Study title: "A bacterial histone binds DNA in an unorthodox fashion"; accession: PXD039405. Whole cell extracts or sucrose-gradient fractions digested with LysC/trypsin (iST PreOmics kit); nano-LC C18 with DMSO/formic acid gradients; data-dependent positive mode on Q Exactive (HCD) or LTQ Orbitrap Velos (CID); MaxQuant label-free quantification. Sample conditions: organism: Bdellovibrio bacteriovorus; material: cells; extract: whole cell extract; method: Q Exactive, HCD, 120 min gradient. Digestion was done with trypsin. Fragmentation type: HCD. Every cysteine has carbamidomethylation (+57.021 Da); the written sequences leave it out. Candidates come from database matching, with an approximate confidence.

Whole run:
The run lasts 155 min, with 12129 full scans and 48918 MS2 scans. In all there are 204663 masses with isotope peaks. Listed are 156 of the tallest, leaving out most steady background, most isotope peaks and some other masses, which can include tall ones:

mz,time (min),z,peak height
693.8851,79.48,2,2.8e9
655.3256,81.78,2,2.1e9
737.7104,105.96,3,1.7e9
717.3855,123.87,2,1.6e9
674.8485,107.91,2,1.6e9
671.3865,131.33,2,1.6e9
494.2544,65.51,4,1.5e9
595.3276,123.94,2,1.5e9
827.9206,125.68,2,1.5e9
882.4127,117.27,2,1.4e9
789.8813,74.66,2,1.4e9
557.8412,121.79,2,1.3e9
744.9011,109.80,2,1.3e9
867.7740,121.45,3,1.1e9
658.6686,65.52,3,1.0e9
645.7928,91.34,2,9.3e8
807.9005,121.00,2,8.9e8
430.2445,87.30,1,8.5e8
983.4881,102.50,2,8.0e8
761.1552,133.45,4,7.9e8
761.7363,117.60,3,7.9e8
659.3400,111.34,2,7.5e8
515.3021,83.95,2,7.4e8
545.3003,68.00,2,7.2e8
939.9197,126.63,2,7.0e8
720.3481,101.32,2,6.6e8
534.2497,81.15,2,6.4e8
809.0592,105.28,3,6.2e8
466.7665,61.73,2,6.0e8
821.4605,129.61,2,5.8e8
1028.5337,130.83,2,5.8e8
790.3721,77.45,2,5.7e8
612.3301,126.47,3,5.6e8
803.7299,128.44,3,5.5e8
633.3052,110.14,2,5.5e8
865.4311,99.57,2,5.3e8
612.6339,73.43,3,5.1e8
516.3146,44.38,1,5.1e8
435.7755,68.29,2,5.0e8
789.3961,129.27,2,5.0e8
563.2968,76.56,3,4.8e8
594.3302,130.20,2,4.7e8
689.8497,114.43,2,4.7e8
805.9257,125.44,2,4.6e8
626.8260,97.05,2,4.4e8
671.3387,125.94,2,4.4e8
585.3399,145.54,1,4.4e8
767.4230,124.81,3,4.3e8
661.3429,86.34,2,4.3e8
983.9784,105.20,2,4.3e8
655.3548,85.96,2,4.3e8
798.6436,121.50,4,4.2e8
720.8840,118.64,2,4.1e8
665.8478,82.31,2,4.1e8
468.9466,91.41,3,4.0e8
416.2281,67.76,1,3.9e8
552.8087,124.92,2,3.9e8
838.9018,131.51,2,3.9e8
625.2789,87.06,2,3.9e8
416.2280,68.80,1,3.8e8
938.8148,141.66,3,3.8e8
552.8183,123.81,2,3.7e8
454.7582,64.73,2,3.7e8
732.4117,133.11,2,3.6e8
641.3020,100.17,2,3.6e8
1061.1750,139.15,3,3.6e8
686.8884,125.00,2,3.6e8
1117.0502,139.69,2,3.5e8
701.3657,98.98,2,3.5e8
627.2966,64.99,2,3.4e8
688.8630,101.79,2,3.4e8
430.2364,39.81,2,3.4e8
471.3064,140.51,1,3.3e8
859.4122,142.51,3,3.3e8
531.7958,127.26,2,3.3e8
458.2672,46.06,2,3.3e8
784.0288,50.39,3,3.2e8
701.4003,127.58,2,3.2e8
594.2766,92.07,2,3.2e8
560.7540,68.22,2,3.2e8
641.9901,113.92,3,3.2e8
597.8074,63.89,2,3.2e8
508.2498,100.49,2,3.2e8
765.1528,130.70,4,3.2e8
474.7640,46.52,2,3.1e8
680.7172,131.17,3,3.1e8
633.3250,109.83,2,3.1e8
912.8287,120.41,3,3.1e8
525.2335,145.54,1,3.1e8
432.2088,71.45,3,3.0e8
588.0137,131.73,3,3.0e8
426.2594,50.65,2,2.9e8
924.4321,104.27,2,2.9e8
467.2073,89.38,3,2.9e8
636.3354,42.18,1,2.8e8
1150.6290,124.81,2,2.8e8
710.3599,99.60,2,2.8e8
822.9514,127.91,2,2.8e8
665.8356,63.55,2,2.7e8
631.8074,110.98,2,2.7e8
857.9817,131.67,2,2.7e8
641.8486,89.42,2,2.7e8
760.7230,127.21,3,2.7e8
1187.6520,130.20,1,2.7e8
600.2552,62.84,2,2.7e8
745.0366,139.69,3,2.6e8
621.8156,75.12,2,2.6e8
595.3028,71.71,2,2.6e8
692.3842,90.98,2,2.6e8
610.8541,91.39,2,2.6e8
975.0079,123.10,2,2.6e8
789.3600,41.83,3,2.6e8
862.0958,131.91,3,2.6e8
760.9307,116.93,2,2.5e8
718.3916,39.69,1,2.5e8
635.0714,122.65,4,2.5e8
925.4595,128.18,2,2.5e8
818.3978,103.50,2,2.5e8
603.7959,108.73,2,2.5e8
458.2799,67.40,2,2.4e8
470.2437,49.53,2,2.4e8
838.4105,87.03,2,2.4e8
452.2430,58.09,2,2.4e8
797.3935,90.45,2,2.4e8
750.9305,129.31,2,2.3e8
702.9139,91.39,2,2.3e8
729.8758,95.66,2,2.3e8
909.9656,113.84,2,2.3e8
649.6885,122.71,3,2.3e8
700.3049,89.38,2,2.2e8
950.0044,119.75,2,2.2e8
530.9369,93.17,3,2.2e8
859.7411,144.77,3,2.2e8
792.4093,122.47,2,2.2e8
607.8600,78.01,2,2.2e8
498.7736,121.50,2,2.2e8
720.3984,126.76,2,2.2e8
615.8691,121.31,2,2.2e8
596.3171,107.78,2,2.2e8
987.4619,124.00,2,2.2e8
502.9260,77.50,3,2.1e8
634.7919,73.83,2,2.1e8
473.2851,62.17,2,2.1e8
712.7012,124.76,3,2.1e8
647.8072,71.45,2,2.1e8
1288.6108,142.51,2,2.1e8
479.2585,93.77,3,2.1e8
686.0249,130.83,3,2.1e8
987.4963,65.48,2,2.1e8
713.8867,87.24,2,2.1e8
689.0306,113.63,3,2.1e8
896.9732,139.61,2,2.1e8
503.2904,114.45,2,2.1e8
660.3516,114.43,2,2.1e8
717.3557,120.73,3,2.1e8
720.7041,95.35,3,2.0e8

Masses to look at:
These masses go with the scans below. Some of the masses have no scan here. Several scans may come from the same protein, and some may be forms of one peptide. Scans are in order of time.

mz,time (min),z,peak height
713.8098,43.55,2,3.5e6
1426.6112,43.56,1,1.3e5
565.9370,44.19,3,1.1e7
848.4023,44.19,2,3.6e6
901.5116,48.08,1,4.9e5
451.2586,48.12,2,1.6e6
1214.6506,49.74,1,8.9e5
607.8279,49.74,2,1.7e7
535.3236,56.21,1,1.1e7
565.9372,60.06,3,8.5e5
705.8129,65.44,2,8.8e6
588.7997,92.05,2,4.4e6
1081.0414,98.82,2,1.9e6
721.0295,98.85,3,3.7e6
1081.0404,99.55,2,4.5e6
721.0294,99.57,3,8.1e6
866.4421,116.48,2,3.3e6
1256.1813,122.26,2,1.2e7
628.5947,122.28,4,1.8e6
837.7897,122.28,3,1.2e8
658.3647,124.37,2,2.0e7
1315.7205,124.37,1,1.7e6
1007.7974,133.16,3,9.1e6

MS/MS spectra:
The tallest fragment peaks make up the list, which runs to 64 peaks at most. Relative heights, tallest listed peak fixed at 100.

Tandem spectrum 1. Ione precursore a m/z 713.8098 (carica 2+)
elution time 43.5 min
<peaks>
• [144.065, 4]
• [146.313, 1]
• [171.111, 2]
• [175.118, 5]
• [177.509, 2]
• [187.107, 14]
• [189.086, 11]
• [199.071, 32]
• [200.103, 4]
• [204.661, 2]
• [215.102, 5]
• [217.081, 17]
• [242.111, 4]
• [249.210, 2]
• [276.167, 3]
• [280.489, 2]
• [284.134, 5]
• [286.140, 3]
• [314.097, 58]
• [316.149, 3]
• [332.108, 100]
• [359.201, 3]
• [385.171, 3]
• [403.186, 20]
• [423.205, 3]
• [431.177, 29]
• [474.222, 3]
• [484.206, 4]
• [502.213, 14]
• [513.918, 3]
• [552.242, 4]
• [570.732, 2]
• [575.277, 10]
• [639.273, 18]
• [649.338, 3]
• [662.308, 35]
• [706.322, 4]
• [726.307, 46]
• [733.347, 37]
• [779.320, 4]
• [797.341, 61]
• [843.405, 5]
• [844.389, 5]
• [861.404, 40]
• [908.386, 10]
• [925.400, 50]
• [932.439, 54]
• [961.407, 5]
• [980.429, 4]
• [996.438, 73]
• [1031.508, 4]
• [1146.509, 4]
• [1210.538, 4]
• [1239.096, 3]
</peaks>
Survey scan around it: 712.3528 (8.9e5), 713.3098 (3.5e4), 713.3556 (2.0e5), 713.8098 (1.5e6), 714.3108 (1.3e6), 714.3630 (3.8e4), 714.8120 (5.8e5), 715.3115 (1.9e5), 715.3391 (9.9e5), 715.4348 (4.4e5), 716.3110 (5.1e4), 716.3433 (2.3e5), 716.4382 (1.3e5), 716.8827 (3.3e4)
Ions assigned:
175.118	y1+
276.167	y2+
423.205	y3+
552.242	y4+
639.273	y5+
726.307	y6+
797.341	y7+
925.400	y8+
996.438	y9+
1210.538	y11+
217.081	b2+
332.108	b3+
431.177	b4+
502.213	b5+
359.201	y3-CH4SO+
575.277	y5-CH4SO+
662.308	y6-CH4SO+
733.347	y7-CH4SO+
861.404	y8-CH4SO+
908.386	y8-NH3+
932.439	y9-CH4SO+
1031.508	y10-CH4SO+
199.071	b2-H2O+
314.097	b3-H2O+
484.206	b5-H2O+
189.086	a2+
474.222	a5+
171.111	int VA
187.107	int DV-CO
200.103	int AQ
215.102	int DV
286.140	int DVA
316.149	int TDV
Candidates:
#1 DTDVAQASSEM[Oxidation]TR | very high

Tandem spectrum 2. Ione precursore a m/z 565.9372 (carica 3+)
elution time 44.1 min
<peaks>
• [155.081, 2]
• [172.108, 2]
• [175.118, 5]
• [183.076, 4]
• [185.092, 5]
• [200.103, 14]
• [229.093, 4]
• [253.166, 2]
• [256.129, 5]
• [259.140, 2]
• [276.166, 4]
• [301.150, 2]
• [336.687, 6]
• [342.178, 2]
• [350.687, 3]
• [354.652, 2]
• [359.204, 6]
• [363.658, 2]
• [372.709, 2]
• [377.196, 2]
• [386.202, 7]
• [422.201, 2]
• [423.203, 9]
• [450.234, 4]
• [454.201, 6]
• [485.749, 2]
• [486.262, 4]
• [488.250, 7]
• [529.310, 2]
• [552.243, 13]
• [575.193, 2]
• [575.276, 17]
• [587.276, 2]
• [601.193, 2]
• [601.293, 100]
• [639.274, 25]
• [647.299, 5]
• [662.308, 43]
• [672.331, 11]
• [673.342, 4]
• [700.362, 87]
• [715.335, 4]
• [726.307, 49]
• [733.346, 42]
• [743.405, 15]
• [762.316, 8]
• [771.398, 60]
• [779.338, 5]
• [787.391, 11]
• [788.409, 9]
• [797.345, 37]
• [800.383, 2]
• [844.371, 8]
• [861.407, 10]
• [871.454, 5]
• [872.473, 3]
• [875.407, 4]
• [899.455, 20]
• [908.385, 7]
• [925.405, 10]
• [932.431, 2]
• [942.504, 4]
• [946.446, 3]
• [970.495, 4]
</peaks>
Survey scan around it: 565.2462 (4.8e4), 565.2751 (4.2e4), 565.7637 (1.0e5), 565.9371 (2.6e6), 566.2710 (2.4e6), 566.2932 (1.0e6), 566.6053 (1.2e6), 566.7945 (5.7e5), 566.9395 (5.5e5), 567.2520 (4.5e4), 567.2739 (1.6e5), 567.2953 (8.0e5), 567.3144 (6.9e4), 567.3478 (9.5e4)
Compared with scan 1, this peptide measures about 269.18 Da heavier. Shared peaks include scan 1's y1+, y2+, y3+, y4+, y5+, y6+, y7+ and y8+. Moved by the same mass: scan 1's b2+ to 486.262 (b4+ here), b3+ to 601.293 (b5+ here), b4+ to 700.362 (b6+ here), b5+ to 771.398 (b7+ here).
Ions assigned:
175.118	y1+
276.166	y2+
423.203	y3+
552.243	y4+
639.274	y5+
726.307	y6+
363.658	y6++
797.345	y7+
925.405	y8+
486.262	b4+
601.293	b5+
301.150	b5++
700.362	b6+
350.687	b6++
771.398	b7+
386.202	b7++
899.455	b8+
450.234	b8++
970.495	b9+
485.749	b9++
259.140	y2-NH3+
359.204	y3-CH4SO+
575.276	y5-CH4SO+
662.308	y6-CH4SO+
354.652	y6-H2O++
733.346	y7-CH4SO+
779.338	y7-H2O+
861.407	y8-CH4SO+
908.385	y8-NH3+
454.201	y8-H2O++
253.166	b2-NH3+
377.196	b7-H2O++
743.405	a7+
942.504	a9+
172.108	int AQ-CO
200.103	int AQ
Candidates:
#1 IRDTDVAQASSEM[Oxidation]TR | very high
Likely also present: SPALDSCPQR, charge 2, m/z 565.77; its peaks: b2+ 185.092, b3+ 256.129, y6+ 762.316, y7+ 875.407, y8+ 946.446

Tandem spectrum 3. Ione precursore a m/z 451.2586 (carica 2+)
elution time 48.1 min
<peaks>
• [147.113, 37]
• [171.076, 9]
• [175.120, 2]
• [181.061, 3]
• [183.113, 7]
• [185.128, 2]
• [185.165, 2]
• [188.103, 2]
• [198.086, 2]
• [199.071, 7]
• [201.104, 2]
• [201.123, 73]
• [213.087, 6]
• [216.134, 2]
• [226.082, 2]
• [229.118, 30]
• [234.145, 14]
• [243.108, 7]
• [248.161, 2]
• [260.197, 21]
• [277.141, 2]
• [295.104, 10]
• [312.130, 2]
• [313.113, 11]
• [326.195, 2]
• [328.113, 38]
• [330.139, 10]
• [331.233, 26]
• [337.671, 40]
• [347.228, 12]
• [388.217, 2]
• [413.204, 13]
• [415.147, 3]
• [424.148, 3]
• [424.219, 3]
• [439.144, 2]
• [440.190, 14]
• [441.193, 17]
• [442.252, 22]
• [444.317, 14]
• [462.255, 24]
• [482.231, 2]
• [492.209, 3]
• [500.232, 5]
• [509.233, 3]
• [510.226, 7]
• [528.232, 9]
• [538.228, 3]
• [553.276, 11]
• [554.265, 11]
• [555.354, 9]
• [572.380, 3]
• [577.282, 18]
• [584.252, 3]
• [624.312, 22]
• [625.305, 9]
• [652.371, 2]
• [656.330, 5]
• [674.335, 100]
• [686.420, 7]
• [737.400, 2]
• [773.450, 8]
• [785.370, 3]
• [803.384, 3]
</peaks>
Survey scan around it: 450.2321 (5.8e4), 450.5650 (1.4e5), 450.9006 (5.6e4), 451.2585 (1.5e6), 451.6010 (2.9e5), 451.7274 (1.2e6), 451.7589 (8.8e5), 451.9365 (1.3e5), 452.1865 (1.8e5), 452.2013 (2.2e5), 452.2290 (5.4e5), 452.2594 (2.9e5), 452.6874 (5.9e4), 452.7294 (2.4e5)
Ions assigned:
147.113	y1+
260.197	y2+
331.233	y3+
444.317	y4+
572.380	y5+
686.420	y6+
773.450	y7+
330.139	b3+
555.354	y5-NH3+
198.086	b2-H2O+
199.071	b2-NH3+
312.130	b3-H2O+
313.113	b3-NH3+
440.190	b4-H2O+
553.276	b5-H2O+
624.312	b6-H2O+
737.400	b7-H2O+
188.103	a2+
442.252	precursor-H2O++
Candidates:
#1 QSNQLALK | very high

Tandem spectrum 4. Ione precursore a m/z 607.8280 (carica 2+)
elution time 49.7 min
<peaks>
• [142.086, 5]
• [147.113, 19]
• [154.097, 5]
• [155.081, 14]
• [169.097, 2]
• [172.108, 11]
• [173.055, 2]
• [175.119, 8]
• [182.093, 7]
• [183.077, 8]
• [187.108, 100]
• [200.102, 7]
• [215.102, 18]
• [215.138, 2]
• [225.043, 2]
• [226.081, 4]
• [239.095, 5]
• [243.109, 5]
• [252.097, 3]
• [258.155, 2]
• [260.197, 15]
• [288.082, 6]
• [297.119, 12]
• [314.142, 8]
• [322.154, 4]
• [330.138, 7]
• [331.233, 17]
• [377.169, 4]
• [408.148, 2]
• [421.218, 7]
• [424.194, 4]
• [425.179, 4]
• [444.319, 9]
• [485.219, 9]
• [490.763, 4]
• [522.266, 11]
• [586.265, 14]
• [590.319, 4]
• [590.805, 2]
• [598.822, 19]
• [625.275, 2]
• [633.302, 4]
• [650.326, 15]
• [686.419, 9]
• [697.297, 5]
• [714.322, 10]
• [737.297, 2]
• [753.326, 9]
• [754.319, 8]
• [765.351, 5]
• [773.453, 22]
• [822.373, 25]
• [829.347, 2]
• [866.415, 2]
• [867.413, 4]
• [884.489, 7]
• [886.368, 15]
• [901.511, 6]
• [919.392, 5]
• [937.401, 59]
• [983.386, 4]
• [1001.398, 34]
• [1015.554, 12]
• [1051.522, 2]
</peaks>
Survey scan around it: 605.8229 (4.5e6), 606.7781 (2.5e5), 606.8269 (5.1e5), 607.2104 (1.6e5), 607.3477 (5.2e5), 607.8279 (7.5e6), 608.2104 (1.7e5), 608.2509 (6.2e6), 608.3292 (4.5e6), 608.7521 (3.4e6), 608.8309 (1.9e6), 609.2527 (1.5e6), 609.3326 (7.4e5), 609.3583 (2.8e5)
Against scan 3, the neutral mass is about 313.14 Da heavier. Recurring here: scan 3's y1+, y2+, y3+, y4+, y6+ and y7+.
Ions assigned:
147.113	y1+
260.197	y2+
331.233	y3+
444.319	y4+
686.419	y6+
773.453	y7+
901.511	y8+
1015.554	y9+
200.102	b2+
314.142	b3+
884.489	y8-NH3+
182.093	b2-H2O+
183.077	b2-NH3+
297.119	b3-NH3+
424.194	b4-H2O+
425.179	b4-NH3+
625.275	b6-H2O+
753.326	b7-H2O+
866.415	b8-H2O+
1051.522	b10-NH3+
172.108	a2+
598.822	precursor-H2O++
Candidates:
#1 QANQSNQLALK | very high

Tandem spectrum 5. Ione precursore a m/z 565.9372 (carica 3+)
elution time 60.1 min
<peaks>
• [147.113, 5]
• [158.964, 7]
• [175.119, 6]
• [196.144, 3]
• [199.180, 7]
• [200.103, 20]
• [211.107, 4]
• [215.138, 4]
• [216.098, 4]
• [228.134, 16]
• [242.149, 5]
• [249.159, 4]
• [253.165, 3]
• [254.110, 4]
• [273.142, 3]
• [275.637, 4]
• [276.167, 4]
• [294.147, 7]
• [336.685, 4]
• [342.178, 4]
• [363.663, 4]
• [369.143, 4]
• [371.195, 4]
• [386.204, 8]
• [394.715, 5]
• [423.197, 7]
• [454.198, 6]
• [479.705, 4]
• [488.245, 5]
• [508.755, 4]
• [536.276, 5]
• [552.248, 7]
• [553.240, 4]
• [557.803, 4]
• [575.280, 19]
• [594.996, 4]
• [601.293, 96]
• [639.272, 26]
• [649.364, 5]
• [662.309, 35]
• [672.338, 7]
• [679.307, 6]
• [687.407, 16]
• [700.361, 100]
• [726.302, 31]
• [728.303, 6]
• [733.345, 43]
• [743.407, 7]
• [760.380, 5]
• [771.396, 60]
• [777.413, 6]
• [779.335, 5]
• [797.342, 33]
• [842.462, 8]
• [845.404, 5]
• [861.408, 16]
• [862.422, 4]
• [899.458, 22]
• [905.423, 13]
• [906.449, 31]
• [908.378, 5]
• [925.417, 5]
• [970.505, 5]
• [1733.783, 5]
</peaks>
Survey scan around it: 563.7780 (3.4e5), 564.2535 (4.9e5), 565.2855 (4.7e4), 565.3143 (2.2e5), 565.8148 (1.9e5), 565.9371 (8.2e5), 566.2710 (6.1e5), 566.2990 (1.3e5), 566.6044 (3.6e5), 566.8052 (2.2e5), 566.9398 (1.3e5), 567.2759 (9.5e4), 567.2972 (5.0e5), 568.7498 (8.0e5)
The same precursor as scan 2, but 16 min later. The peaks in common include that scan's y2+, y3+, y4+, y5+, y6+, y6++, y7+ and y8+.
Ions assigned:
175.119	y1+
276.167	y2+
423.197	y3+
552.248	y4+
639.272	y5+
726.302	y6+
363.663	y6++
797.342	y7+
925.417	y8+
601.293	b5+
700.361	b6+
771.396	b7+
386.204	b7++
899.458	b8+
970.505	b9+
488.245	y4-CH4SO+
575.280	y5-CH4SO+
662.309	y6-CH4SO+
733.345	y7-CH4SO+
779.335	y7-H2O+
861.408	y8-CH4SO+
908.378	y8-NH3+
454.198	y8-H2O++
253.165	b2-NH3+
342.178	b6-NH3++
743.407	a7+
200.103	int AQ
Candidates:
#1 IRDTDVAQASSEM[Oxidation]TR | very high

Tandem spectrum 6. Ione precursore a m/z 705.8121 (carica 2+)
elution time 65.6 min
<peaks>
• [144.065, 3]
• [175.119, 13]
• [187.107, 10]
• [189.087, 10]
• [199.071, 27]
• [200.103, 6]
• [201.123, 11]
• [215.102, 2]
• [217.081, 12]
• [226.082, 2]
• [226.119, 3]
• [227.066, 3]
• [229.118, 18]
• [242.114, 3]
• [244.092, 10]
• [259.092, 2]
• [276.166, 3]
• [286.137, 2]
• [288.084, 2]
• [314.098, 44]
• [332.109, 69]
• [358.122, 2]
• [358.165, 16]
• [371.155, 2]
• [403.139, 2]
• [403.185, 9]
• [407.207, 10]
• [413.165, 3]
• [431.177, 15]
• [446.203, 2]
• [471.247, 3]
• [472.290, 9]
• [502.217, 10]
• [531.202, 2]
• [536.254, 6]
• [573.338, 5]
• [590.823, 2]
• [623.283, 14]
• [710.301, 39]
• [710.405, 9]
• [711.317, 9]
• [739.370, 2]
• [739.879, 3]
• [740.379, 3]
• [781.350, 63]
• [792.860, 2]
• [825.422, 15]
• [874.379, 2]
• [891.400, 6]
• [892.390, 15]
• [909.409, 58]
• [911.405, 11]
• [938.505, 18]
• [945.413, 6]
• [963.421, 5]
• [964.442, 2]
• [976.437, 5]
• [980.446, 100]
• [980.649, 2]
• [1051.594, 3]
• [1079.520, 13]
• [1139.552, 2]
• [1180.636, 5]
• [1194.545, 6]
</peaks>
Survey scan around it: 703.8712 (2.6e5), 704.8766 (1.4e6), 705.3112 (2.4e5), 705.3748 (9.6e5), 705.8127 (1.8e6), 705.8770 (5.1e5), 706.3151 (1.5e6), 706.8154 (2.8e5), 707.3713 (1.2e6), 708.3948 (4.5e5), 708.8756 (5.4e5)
Relative to scan 1, the neutral mass is about 16.00 Da lighter. The peaks in common include scan 1's b2+, b3+, b4+, b5+, y1+ and y2+. Moved by the same mass: scan 1's y3+ to 407.207, y4+ to 536.254, y5+ to 623.283, y7+ to 781.350, y8+ to 909.409.
Ions assigned:
175.119	y1+
276.166	y2+
407.207	y3+
536.254	y4+
623.283	y5+
781.350	y7+
909.409	y8+
980.446	y9+
1079.520	y10+
1194.545	y11+
217.081	b2+
332.109	b3+
431.177	b4+
502.217	b5+
891.400	y8-H2O+
892.390	y8-NH3+
446.203	y8-H2O++
963.421	y9-NH3+
199.071	b2-H2O+
314.098	b3-H2O+
413.165	b4-H2O+
189.087	a2+
403.185	a4+
187.107	int DV-CO
200.103	int AQ
215.102	int DV
286.137	int DVA
Candidates:
#1 DTDVAQASSEMTR | very high

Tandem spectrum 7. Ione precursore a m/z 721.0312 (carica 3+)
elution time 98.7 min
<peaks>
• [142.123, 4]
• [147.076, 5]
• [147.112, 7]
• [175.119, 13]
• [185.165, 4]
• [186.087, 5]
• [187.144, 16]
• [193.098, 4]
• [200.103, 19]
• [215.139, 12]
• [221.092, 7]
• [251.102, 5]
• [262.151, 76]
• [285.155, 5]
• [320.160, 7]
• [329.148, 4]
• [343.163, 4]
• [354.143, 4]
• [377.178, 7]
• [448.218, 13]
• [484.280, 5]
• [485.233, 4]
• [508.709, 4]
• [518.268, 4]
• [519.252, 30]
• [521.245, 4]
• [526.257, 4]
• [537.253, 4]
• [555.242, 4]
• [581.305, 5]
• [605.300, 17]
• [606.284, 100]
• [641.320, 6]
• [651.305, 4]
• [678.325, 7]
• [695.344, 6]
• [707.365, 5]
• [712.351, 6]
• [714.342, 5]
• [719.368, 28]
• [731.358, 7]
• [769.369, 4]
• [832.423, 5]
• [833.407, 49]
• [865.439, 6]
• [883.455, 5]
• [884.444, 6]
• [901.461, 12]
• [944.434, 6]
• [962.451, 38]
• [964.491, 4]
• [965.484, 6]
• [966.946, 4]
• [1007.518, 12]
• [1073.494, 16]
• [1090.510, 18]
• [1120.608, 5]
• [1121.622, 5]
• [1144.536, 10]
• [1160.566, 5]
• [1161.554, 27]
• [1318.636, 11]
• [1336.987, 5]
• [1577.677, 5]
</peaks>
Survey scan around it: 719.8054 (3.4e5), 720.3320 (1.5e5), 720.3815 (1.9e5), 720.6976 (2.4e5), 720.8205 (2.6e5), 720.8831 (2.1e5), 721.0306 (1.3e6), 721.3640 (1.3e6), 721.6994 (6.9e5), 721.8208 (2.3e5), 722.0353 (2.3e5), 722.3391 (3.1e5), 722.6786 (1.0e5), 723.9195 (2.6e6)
Ions assigned:
175.119	y1+
262.151	y2+
377.178	y3+
448.218	y4+
519.252	y5+
606.284	y6+
719.368	y7+
833.407	y8+
962.451	y9+
1090.510	y10+
1161.554	y11+
215.139	b2+
731.358	b7+
901.461	b9+
944.434	y9-H2O+
1073.494	y10-NH3+
484.280	b5-H2O+
883.455	b9-H2O+
187.144	a2+
200.103	int AQ
285.155	int NLG
329.148	int VDN
343.163	int DNL
485.233	int QENL
Candidates:
#1 LTSTVDNLGVAQENLSAAN[Deamidated]SR | very high

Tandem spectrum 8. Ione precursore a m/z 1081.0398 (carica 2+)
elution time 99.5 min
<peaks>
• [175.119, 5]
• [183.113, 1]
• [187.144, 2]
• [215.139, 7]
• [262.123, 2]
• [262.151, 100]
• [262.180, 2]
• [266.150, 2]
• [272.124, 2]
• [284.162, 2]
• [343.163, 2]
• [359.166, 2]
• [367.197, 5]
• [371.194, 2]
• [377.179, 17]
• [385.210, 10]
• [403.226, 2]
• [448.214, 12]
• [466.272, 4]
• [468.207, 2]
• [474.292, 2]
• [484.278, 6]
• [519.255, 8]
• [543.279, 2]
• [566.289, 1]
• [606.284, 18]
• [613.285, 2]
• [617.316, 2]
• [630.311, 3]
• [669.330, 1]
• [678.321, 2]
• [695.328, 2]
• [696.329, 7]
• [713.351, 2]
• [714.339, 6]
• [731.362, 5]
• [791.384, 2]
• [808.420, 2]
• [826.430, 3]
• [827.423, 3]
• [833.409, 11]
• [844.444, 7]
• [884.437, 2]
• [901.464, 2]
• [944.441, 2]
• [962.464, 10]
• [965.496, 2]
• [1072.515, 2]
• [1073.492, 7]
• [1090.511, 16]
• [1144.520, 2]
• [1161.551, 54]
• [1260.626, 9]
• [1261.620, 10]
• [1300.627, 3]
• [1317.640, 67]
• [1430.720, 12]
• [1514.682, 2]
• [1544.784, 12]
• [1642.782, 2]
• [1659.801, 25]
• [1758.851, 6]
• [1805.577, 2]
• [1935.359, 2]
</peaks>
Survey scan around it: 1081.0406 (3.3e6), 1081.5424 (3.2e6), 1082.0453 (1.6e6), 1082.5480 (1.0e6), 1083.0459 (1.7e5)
The same neutral mass as scan 7, in a different charge state. The peaks in common include scan 7's y3+, y4+, y5+, y6+, y8+, y9+, y10+ and y11+.
Ions assigned:
175.119	y1+
262.151	y2+
377.179	y3+
448.214	y4+
519.255	y5+
606.284	y6+
833.409	y8+
962.464	y9+
1090.511	y10+
1161.551	y11+
1260.626	y12+
1317.640	y13+
1430.720	y14+
1544.784	y15+
1659.801	y16+
1758.851	y17+
215.139	b2+
403.226	b4+
617.316	b6+
731.362	b7+
844.444	b8+
901.464	b9+
359.166	y3-H2O+
944.441	y9-H2O+
1073.492	y10-NH3+
1144.520	y11-NH3+
1300.627	y13-NH3+
1642.782	y16-NH3+
284.162	b3-H2O+
385.210	b4-H2O+
484.278	b5-H2O+
713.351	b7-H2O+
714.339	b7-NH3+
826.430	b8-H2O+
827.423	b8-NH3+
884.437	b9-NH3+
187.144	a2+
1072.515	precursor-NH3++
343.163	int DNL
1261.620	y12+ M+1
Candidates:
#1 LTSTVDNLGVAQENLSAAN[Deamidated]SR | very high

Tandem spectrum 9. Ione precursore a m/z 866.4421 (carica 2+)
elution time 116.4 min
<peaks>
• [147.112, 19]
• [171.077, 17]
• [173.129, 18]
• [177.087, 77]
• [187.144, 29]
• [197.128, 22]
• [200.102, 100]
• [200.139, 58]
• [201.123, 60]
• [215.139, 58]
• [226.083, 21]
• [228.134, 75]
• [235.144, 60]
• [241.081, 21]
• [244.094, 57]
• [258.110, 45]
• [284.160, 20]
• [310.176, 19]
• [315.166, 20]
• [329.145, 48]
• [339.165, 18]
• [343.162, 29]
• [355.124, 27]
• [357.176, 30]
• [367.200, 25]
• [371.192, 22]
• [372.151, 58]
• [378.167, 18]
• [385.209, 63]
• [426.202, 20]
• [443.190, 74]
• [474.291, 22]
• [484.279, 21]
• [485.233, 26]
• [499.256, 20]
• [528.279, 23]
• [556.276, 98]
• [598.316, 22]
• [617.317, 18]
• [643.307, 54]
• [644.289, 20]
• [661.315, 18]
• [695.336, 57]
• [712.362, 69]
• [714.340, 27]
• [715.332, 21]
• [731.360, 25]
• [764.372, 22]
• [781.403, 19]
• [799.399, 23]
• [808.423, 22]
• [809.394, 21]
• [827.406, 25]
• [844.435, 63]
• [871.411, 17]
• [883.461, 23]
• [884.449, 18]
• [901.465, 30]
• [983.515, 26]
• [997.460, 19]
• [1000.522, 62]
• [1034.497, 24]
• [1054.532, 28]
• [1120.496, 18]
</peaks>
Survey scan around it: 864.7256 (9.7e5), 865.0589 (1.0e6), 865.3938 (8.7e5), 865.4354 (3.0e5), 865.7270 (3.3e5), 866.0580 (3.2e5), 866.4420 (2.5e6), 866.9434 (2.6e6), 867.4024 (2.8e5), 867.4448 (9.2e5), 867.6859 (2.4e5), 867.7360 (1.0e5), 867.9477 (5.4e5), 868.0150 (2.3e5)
Compared with scan 8, this peptide measures about 429.20 Da lighter. Recurring here: that scan's b2+, b6+, b7+, b8+ and b9+. Shifted by that mass: scan 8's y6+ to 177.087 (y2+ here), y10+ to 661.315 (y6+ here).
Ions assigned:
177.087	y2+
661.315	y6+
215.139	b2+
617.317	b6+
731.360	b7+
844.435	b8+
901.465	b9+
1000.522	b10+
643.307	y6-H2O+
644.289	y6-NH3+
715.332	y7-NH3+
871.411	y9-NH3+
197.128	b2-H2O+
284.160	b3-H2O+
385.209	b4-H2O+
484.279	b5-H2O+
714.340	b7-NH3+
827.406	b8-NH3+
883.461	b9-H2O+
884.449	b9-NH3+
983.515	b10-NH3+
1054.532	b11-NH3+
187.144	a2+
228.134	int GVA
315.166	int NLS
329.145	int VDN
339.165	int ENL-H2O
343.162	int DNL
357.176	int ENL
372.151	int QEN
443.190	int AQEN
485.233	int QENL
Candidates:
#1 LTSTVDNLGVAQENLSA | very high

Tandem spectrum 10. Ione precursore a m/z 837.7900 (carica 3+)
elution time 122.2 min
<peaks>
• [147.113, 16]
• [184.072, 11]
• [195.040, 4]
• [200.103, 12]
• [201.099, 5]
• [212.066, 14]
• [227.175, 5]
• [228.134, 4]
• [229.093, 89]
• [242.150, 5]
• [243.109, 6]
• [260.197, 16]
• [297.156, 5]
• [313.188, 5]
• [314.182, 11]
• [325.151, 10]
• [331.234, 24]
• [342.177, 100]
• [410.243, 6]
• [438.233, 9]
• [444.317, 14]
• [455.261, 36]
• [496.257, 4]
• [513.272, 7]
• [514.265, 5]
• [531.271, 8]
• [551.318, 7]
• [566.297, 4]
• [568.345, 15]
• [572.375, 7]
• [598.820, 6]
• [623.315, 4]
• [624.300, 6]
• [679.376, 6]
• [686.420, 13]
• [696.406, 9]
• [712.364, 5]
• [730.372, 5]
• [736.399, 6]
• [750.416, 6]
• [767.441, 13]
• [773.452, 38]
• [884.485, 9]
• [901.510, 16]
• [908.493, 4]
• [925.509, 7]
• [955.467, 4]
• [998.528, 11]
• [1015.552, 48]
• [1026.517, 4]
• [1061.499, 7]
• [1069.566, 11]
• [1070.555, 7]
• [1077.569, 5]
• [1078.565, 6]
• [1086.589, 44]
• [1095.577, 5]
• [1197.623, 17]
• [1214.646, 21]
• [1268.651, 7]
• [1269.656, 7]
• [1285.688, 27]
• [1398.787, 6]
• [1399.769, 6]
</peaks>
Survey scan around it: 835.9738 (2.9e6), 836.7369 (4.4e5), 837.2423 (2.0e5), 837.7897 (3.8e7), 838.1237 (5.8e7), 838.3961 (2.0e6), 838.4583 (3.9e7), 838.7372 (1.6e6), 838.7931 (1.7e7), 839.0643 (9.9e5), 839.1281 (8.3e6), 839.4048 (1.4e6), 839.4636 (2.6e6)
Against scan 4, the neutral mass is about 1296.71 Da heavier. The peaks in common include scan 4's y1+, y2+, y3+, y4+, y6+, y7+, y8+ and y9+.
Ions assigned:
147.113	y1+
260.197	y2+
331.234	y3+
444.317	y4+
572.375	y5+
686.420	y6+
773.452	y7+
901.510	y8+
1015.552	y9+
1086.589	y10+
1214.646	y11+
1285.688	y12+
750.416	y14++
229.093	b2+
342.177	b3+
455.261	b4+
568.345	b5+
696.406	b6+
767.441	b7+
925.509	b9+
884.485	y8-NH3+
998.528	y9-NH3+
1069.566	y10-NH3+
1197.623	y11-NH3+
598.820	y11-H2O++
1268.651	y12-NH3+
212.066	b2-NH3+
325.151	b3-NH3+
438.233	b4-NH3+
551.318	b5-NH3+
679.376	b6-NH3+
1095.577	b11-H2O+
201.099	a2+
314.182	a3+
200.103	int QA
227.175	int IL
228.134	int NI
242.150	int LQ
243.109	int NQ
313.188	int LQA
1269.656	y12-NH3+ M+1
Candidates:
#1 NNILLQAGTSTLAQANQSNQLALK | very high

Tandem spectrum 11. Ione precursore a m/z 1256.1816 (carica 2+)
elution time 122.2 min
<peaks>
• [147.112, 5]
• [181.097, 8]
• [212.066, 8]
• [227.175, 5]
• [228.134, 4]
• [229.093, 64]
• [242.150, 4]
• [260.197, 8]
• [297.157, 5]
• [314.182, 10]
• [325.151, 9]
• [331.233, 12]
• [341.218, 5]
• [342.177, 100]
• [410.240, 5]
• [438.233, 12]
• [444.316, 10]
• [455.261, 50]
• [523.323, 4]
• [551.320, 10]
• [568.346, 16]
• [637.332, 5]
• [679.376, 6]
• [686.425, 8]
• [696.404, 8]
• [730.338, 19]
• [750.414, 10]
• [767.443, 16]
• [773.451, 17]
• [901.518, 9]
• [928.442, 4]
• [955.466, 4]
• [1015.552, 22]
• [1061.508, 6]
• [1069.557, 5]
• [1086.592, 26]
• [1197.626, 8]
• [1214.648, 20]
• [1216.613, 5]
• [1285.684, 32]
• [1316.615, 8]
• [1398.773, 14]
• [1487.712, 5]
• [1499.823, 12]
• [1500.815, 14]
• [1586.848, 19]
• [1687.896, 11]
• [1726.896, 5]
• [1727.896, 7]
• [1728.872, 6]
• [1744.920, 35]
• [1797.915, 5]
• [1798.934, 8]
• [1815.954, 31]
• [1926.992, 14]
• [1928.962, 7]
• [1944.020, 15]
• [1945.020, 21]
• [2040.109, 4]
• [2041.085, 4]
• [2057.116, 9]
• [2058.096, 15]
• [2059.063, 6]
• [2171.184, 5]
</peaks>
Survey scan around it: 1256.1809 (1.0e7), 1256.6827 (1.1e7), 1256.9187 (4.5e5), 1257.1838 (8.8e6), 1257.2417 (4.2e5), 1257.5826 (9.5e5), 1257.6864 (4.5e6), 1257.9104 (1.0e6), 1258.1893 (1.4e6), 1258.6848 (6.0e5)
The same neutral mass as scan 10, in a different charge state and at about the same time. Shared peaks include scan 10's y6+, y7+, y8+, y9+, y10+, y11+, y12+ and y14++.
Ions assigned:
147.112	y1+
260.197	y2+
331.233	y3+
444.316	y4+
686.425	y6+
773.451	y7+
901.518	y8+
1015.552	y9+
1086.592	y10+
1214.648	y11+
1285.684	y12+
1398.773	y13+
1499.823	y14+
750.414	y14++
1586.848	y15+
1687.896	y16+
1744.920	y17+
1815.954	y18+
1944.020	y19+
2057.116	y20+
229.093	b2+
342.177	b3+
455.261	b4+
568.346	b5+
696.404	b6+
767.443	b7+
1069.557	y10-NH3+
1197.626	y11-NH3+
1726.896	y17-H2O+
1727.896	y17-NH3+
1798.934	y18-NH3+
1926.992	y19-NH3+
212.066	b2-NH3+
325.151	b3-NH3+
438.233	b4-NH3+
551.320	b5-NH3+
679.376	b6-NH3+
314.182	a3+
227.175	int IL
228.134	int NI
242.150	int LQ
341.218	int NIL
1500.815	y14+ M+1
1945.020	y19+ M+1
Candidates:
#1 NNILLQAGTSTLAQANQSNQLALK | very high

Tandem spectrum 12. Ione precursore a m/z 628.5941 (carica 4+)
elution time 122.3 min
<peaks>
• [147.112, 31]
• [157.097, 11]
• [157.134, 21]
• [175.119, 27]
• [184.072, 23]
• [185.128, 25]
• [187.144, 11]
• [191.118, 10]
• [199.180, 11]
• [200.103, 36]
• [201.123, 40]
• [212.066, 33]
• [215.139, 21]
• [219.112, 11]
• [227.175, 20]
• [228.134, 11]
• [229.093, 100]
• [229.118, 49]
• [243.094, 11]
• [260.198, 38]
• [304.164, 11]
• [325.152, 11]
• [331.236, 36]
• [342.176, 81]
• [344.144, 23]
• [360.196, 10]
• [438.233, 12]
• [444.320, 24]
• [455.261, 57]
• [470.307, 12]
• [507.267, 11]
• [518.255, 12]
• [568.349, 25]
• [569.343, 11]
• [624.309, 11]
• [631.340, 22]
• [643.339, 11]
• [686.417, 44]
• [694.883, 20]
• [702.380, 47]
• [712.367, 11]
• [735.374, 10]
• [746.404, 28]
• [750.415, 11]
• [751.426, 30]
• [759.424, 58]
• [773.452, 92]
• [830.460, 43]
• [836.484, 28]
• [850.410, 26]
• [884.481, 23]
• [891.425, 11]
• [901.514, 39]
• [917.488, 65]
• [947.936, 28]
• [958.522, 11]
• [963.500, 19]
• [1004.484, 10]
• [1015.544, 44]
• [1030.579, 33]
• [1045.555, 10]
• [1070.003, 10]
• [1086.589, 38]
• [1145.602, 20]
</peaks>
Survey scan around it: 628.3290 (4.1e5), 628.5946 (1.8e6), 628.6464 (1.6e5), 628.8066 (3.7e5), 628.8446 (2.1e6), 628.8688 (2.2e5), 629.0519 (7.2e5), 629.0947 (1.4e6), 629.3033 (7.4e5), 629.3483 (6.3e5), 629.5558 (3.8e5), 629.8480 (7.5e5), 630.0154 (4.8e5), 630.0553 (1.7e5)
The same neutral mass as scan 10, at another charge and at about the same time. The peaks in common include scan 10's y3+, y4+, y6+, y7+, y8+, y9+, y10+ and y14++.
Ions assigned:
147.112	y1+
260.198	y2+
331.236	y3+
444.320	y4+
686.417	y6+
773.452	y7+
901.514	y8+
1015.544	y9+
1086.589	y10+
643.339	y12++
750.415	y14++
229.093	b2+
342.176	b3+
455.261	b4+
568.349	b5+
884.481	y8-NH3+
963.500	y19-H2O++
212.066	b2-NH3+
325.152	b3-NH3+
438.233	b4-NH3+
157.134	int LA-CO
185.128	int LA
187.144	int TL-CO
199.180	int IL-CO
200.103	int QA
215.139	int TL
227.175	int IL
228.134	int NI
Candidates:
#1 NNILLQAGTSTLAQANQSNQLALK | very high

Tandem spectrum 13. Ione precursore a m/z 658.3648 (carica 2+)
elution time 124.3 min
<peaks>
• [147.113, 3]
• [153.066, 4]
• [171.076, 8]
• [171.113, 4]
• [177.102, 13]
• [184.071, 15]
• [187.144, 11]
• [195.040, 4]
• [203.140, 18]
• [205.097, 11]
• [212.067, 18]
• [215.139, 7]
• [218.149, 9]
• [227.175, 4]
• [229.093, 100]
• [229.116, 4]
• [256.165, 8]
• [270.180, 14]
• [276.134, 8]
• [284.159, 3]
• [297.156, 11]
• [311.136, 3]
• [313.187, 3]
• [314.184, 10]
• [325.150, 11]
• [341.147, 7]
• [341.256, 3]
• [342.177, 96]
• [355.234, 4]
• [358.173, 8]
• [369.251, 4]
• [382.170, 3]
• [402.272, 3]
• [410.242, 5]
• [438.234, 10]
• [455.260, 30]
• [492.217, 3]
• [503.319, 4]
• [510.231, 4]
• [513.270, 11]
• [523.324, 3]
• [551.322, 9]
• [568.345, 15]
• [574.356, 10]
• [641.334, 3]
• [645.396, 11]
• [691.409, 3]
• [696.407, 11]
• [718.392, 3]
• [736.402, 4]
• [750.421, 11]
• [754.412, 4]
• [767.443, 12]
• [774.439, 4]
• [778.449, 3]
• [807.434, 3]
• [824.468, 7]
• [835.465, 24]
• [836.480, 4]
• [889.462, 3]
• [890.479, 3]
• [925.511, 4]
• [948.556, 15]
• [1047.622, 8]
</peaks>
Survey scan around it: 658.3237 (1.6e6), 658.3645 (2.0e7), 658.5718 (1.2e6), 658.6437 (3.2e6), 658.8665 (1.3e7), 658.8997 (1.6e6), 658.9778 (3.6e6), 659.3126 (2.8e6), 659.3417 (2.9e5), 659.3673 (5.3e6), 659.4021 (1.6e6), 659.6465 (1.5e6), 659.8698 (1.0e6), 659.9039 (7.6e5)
Relative to scan 12, this peptide measures about 1195.63 Da lighter. Recurring here: scan 12's b2+, b3+, b4+ and b5+.
Ions assigned:
203.140	y2+
229.093	b2+
342.177	b3+
455.260	b4+
568.345	b5+
696.407	b6+
767.443	b7+
824.468	b8+
925.511	b9+
212.067	b2-NH3+
325.150	b3-NH3+
438.234	b4-NH3+
551.322	b5-NH3+
750.421	b7-NH3+
807.434	b8-NH3+
314.184	a3+
187.144	int TL-CO
215.139	int TL
227.175	int IL
313.187	int LQA
355.234	int LLQ
358.173	int QAGT
Candidates:
#1 NNILLQAGTSTLA | very high

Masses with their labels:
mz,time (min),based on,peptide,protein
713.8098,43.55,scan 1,DTDVAQASSEM[Oxidation]TR,fliC5
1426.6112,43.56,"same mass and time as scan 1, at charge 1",DTDVAQASSEM[Oxidation]TR,fliC5
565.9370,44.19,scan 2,IRDTDVAQASSEM[Oxidation]TR,fliC5
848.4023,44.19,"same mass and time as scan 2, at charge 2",IRDTDVAQASSEM[Oxidation]TR,fliC5
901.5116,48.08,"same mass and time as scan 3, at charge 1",QSNQLALK,fliC5
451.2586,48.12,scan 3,QSNQLALK,fliC5
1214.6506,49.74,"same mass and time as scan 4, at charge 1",QANQSNQLALK,fliC5
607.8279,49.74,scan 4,QANQSNQLALK,fliC5
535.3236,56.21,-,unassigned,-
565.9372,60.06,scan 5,IRDTDVAQASSEM[Oxidation]TR,fliC5
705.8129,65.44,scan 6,DTDVAQASSEMTR,fliC5
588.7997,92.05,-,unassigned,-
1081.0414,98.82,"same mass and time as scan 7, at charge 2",LTSTVDNLGVAQENLSAAN[Deamidated]SR,fliC5
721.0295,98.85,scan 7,LTSTVDNLGVAQENLSAAN[Deamidated]SR,fliC5
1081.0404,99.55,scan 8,LTSTVDNLGVAQENLSAAN[Deamidated]SR,fliC5
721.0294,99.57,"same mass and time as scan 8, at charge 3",LTSTVDNLGVAQENLSAAN[Deamidated]SR,fliC5
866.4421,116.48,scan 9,LTSTVDNLGVAQENLSA,fliC5
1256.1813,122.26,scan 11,NNILLQAGTSTLAQANQSNQLALK,fliC5
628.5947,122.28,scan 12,NNILLQAGTSTLAQANQSNQLALK,fliC5
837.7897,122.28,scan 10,NNILLQAGTSTLAQANQSNQLALK,fliC5
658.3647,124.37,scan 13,NNILLQAGTSTLA,fliC5
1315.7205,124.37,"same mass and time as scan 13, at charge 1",NNILLQAGTSTLA,fliC5
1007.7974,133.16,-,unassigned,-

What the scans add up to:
- Scans 1, 2, 3, 4, 5, 6, 7, 8, 9, 10, 11, 12 and 13: 8 peptides of Flagellin (fliC5, Q6H8R3). These scans cover residues 215-274 of its 277 residues.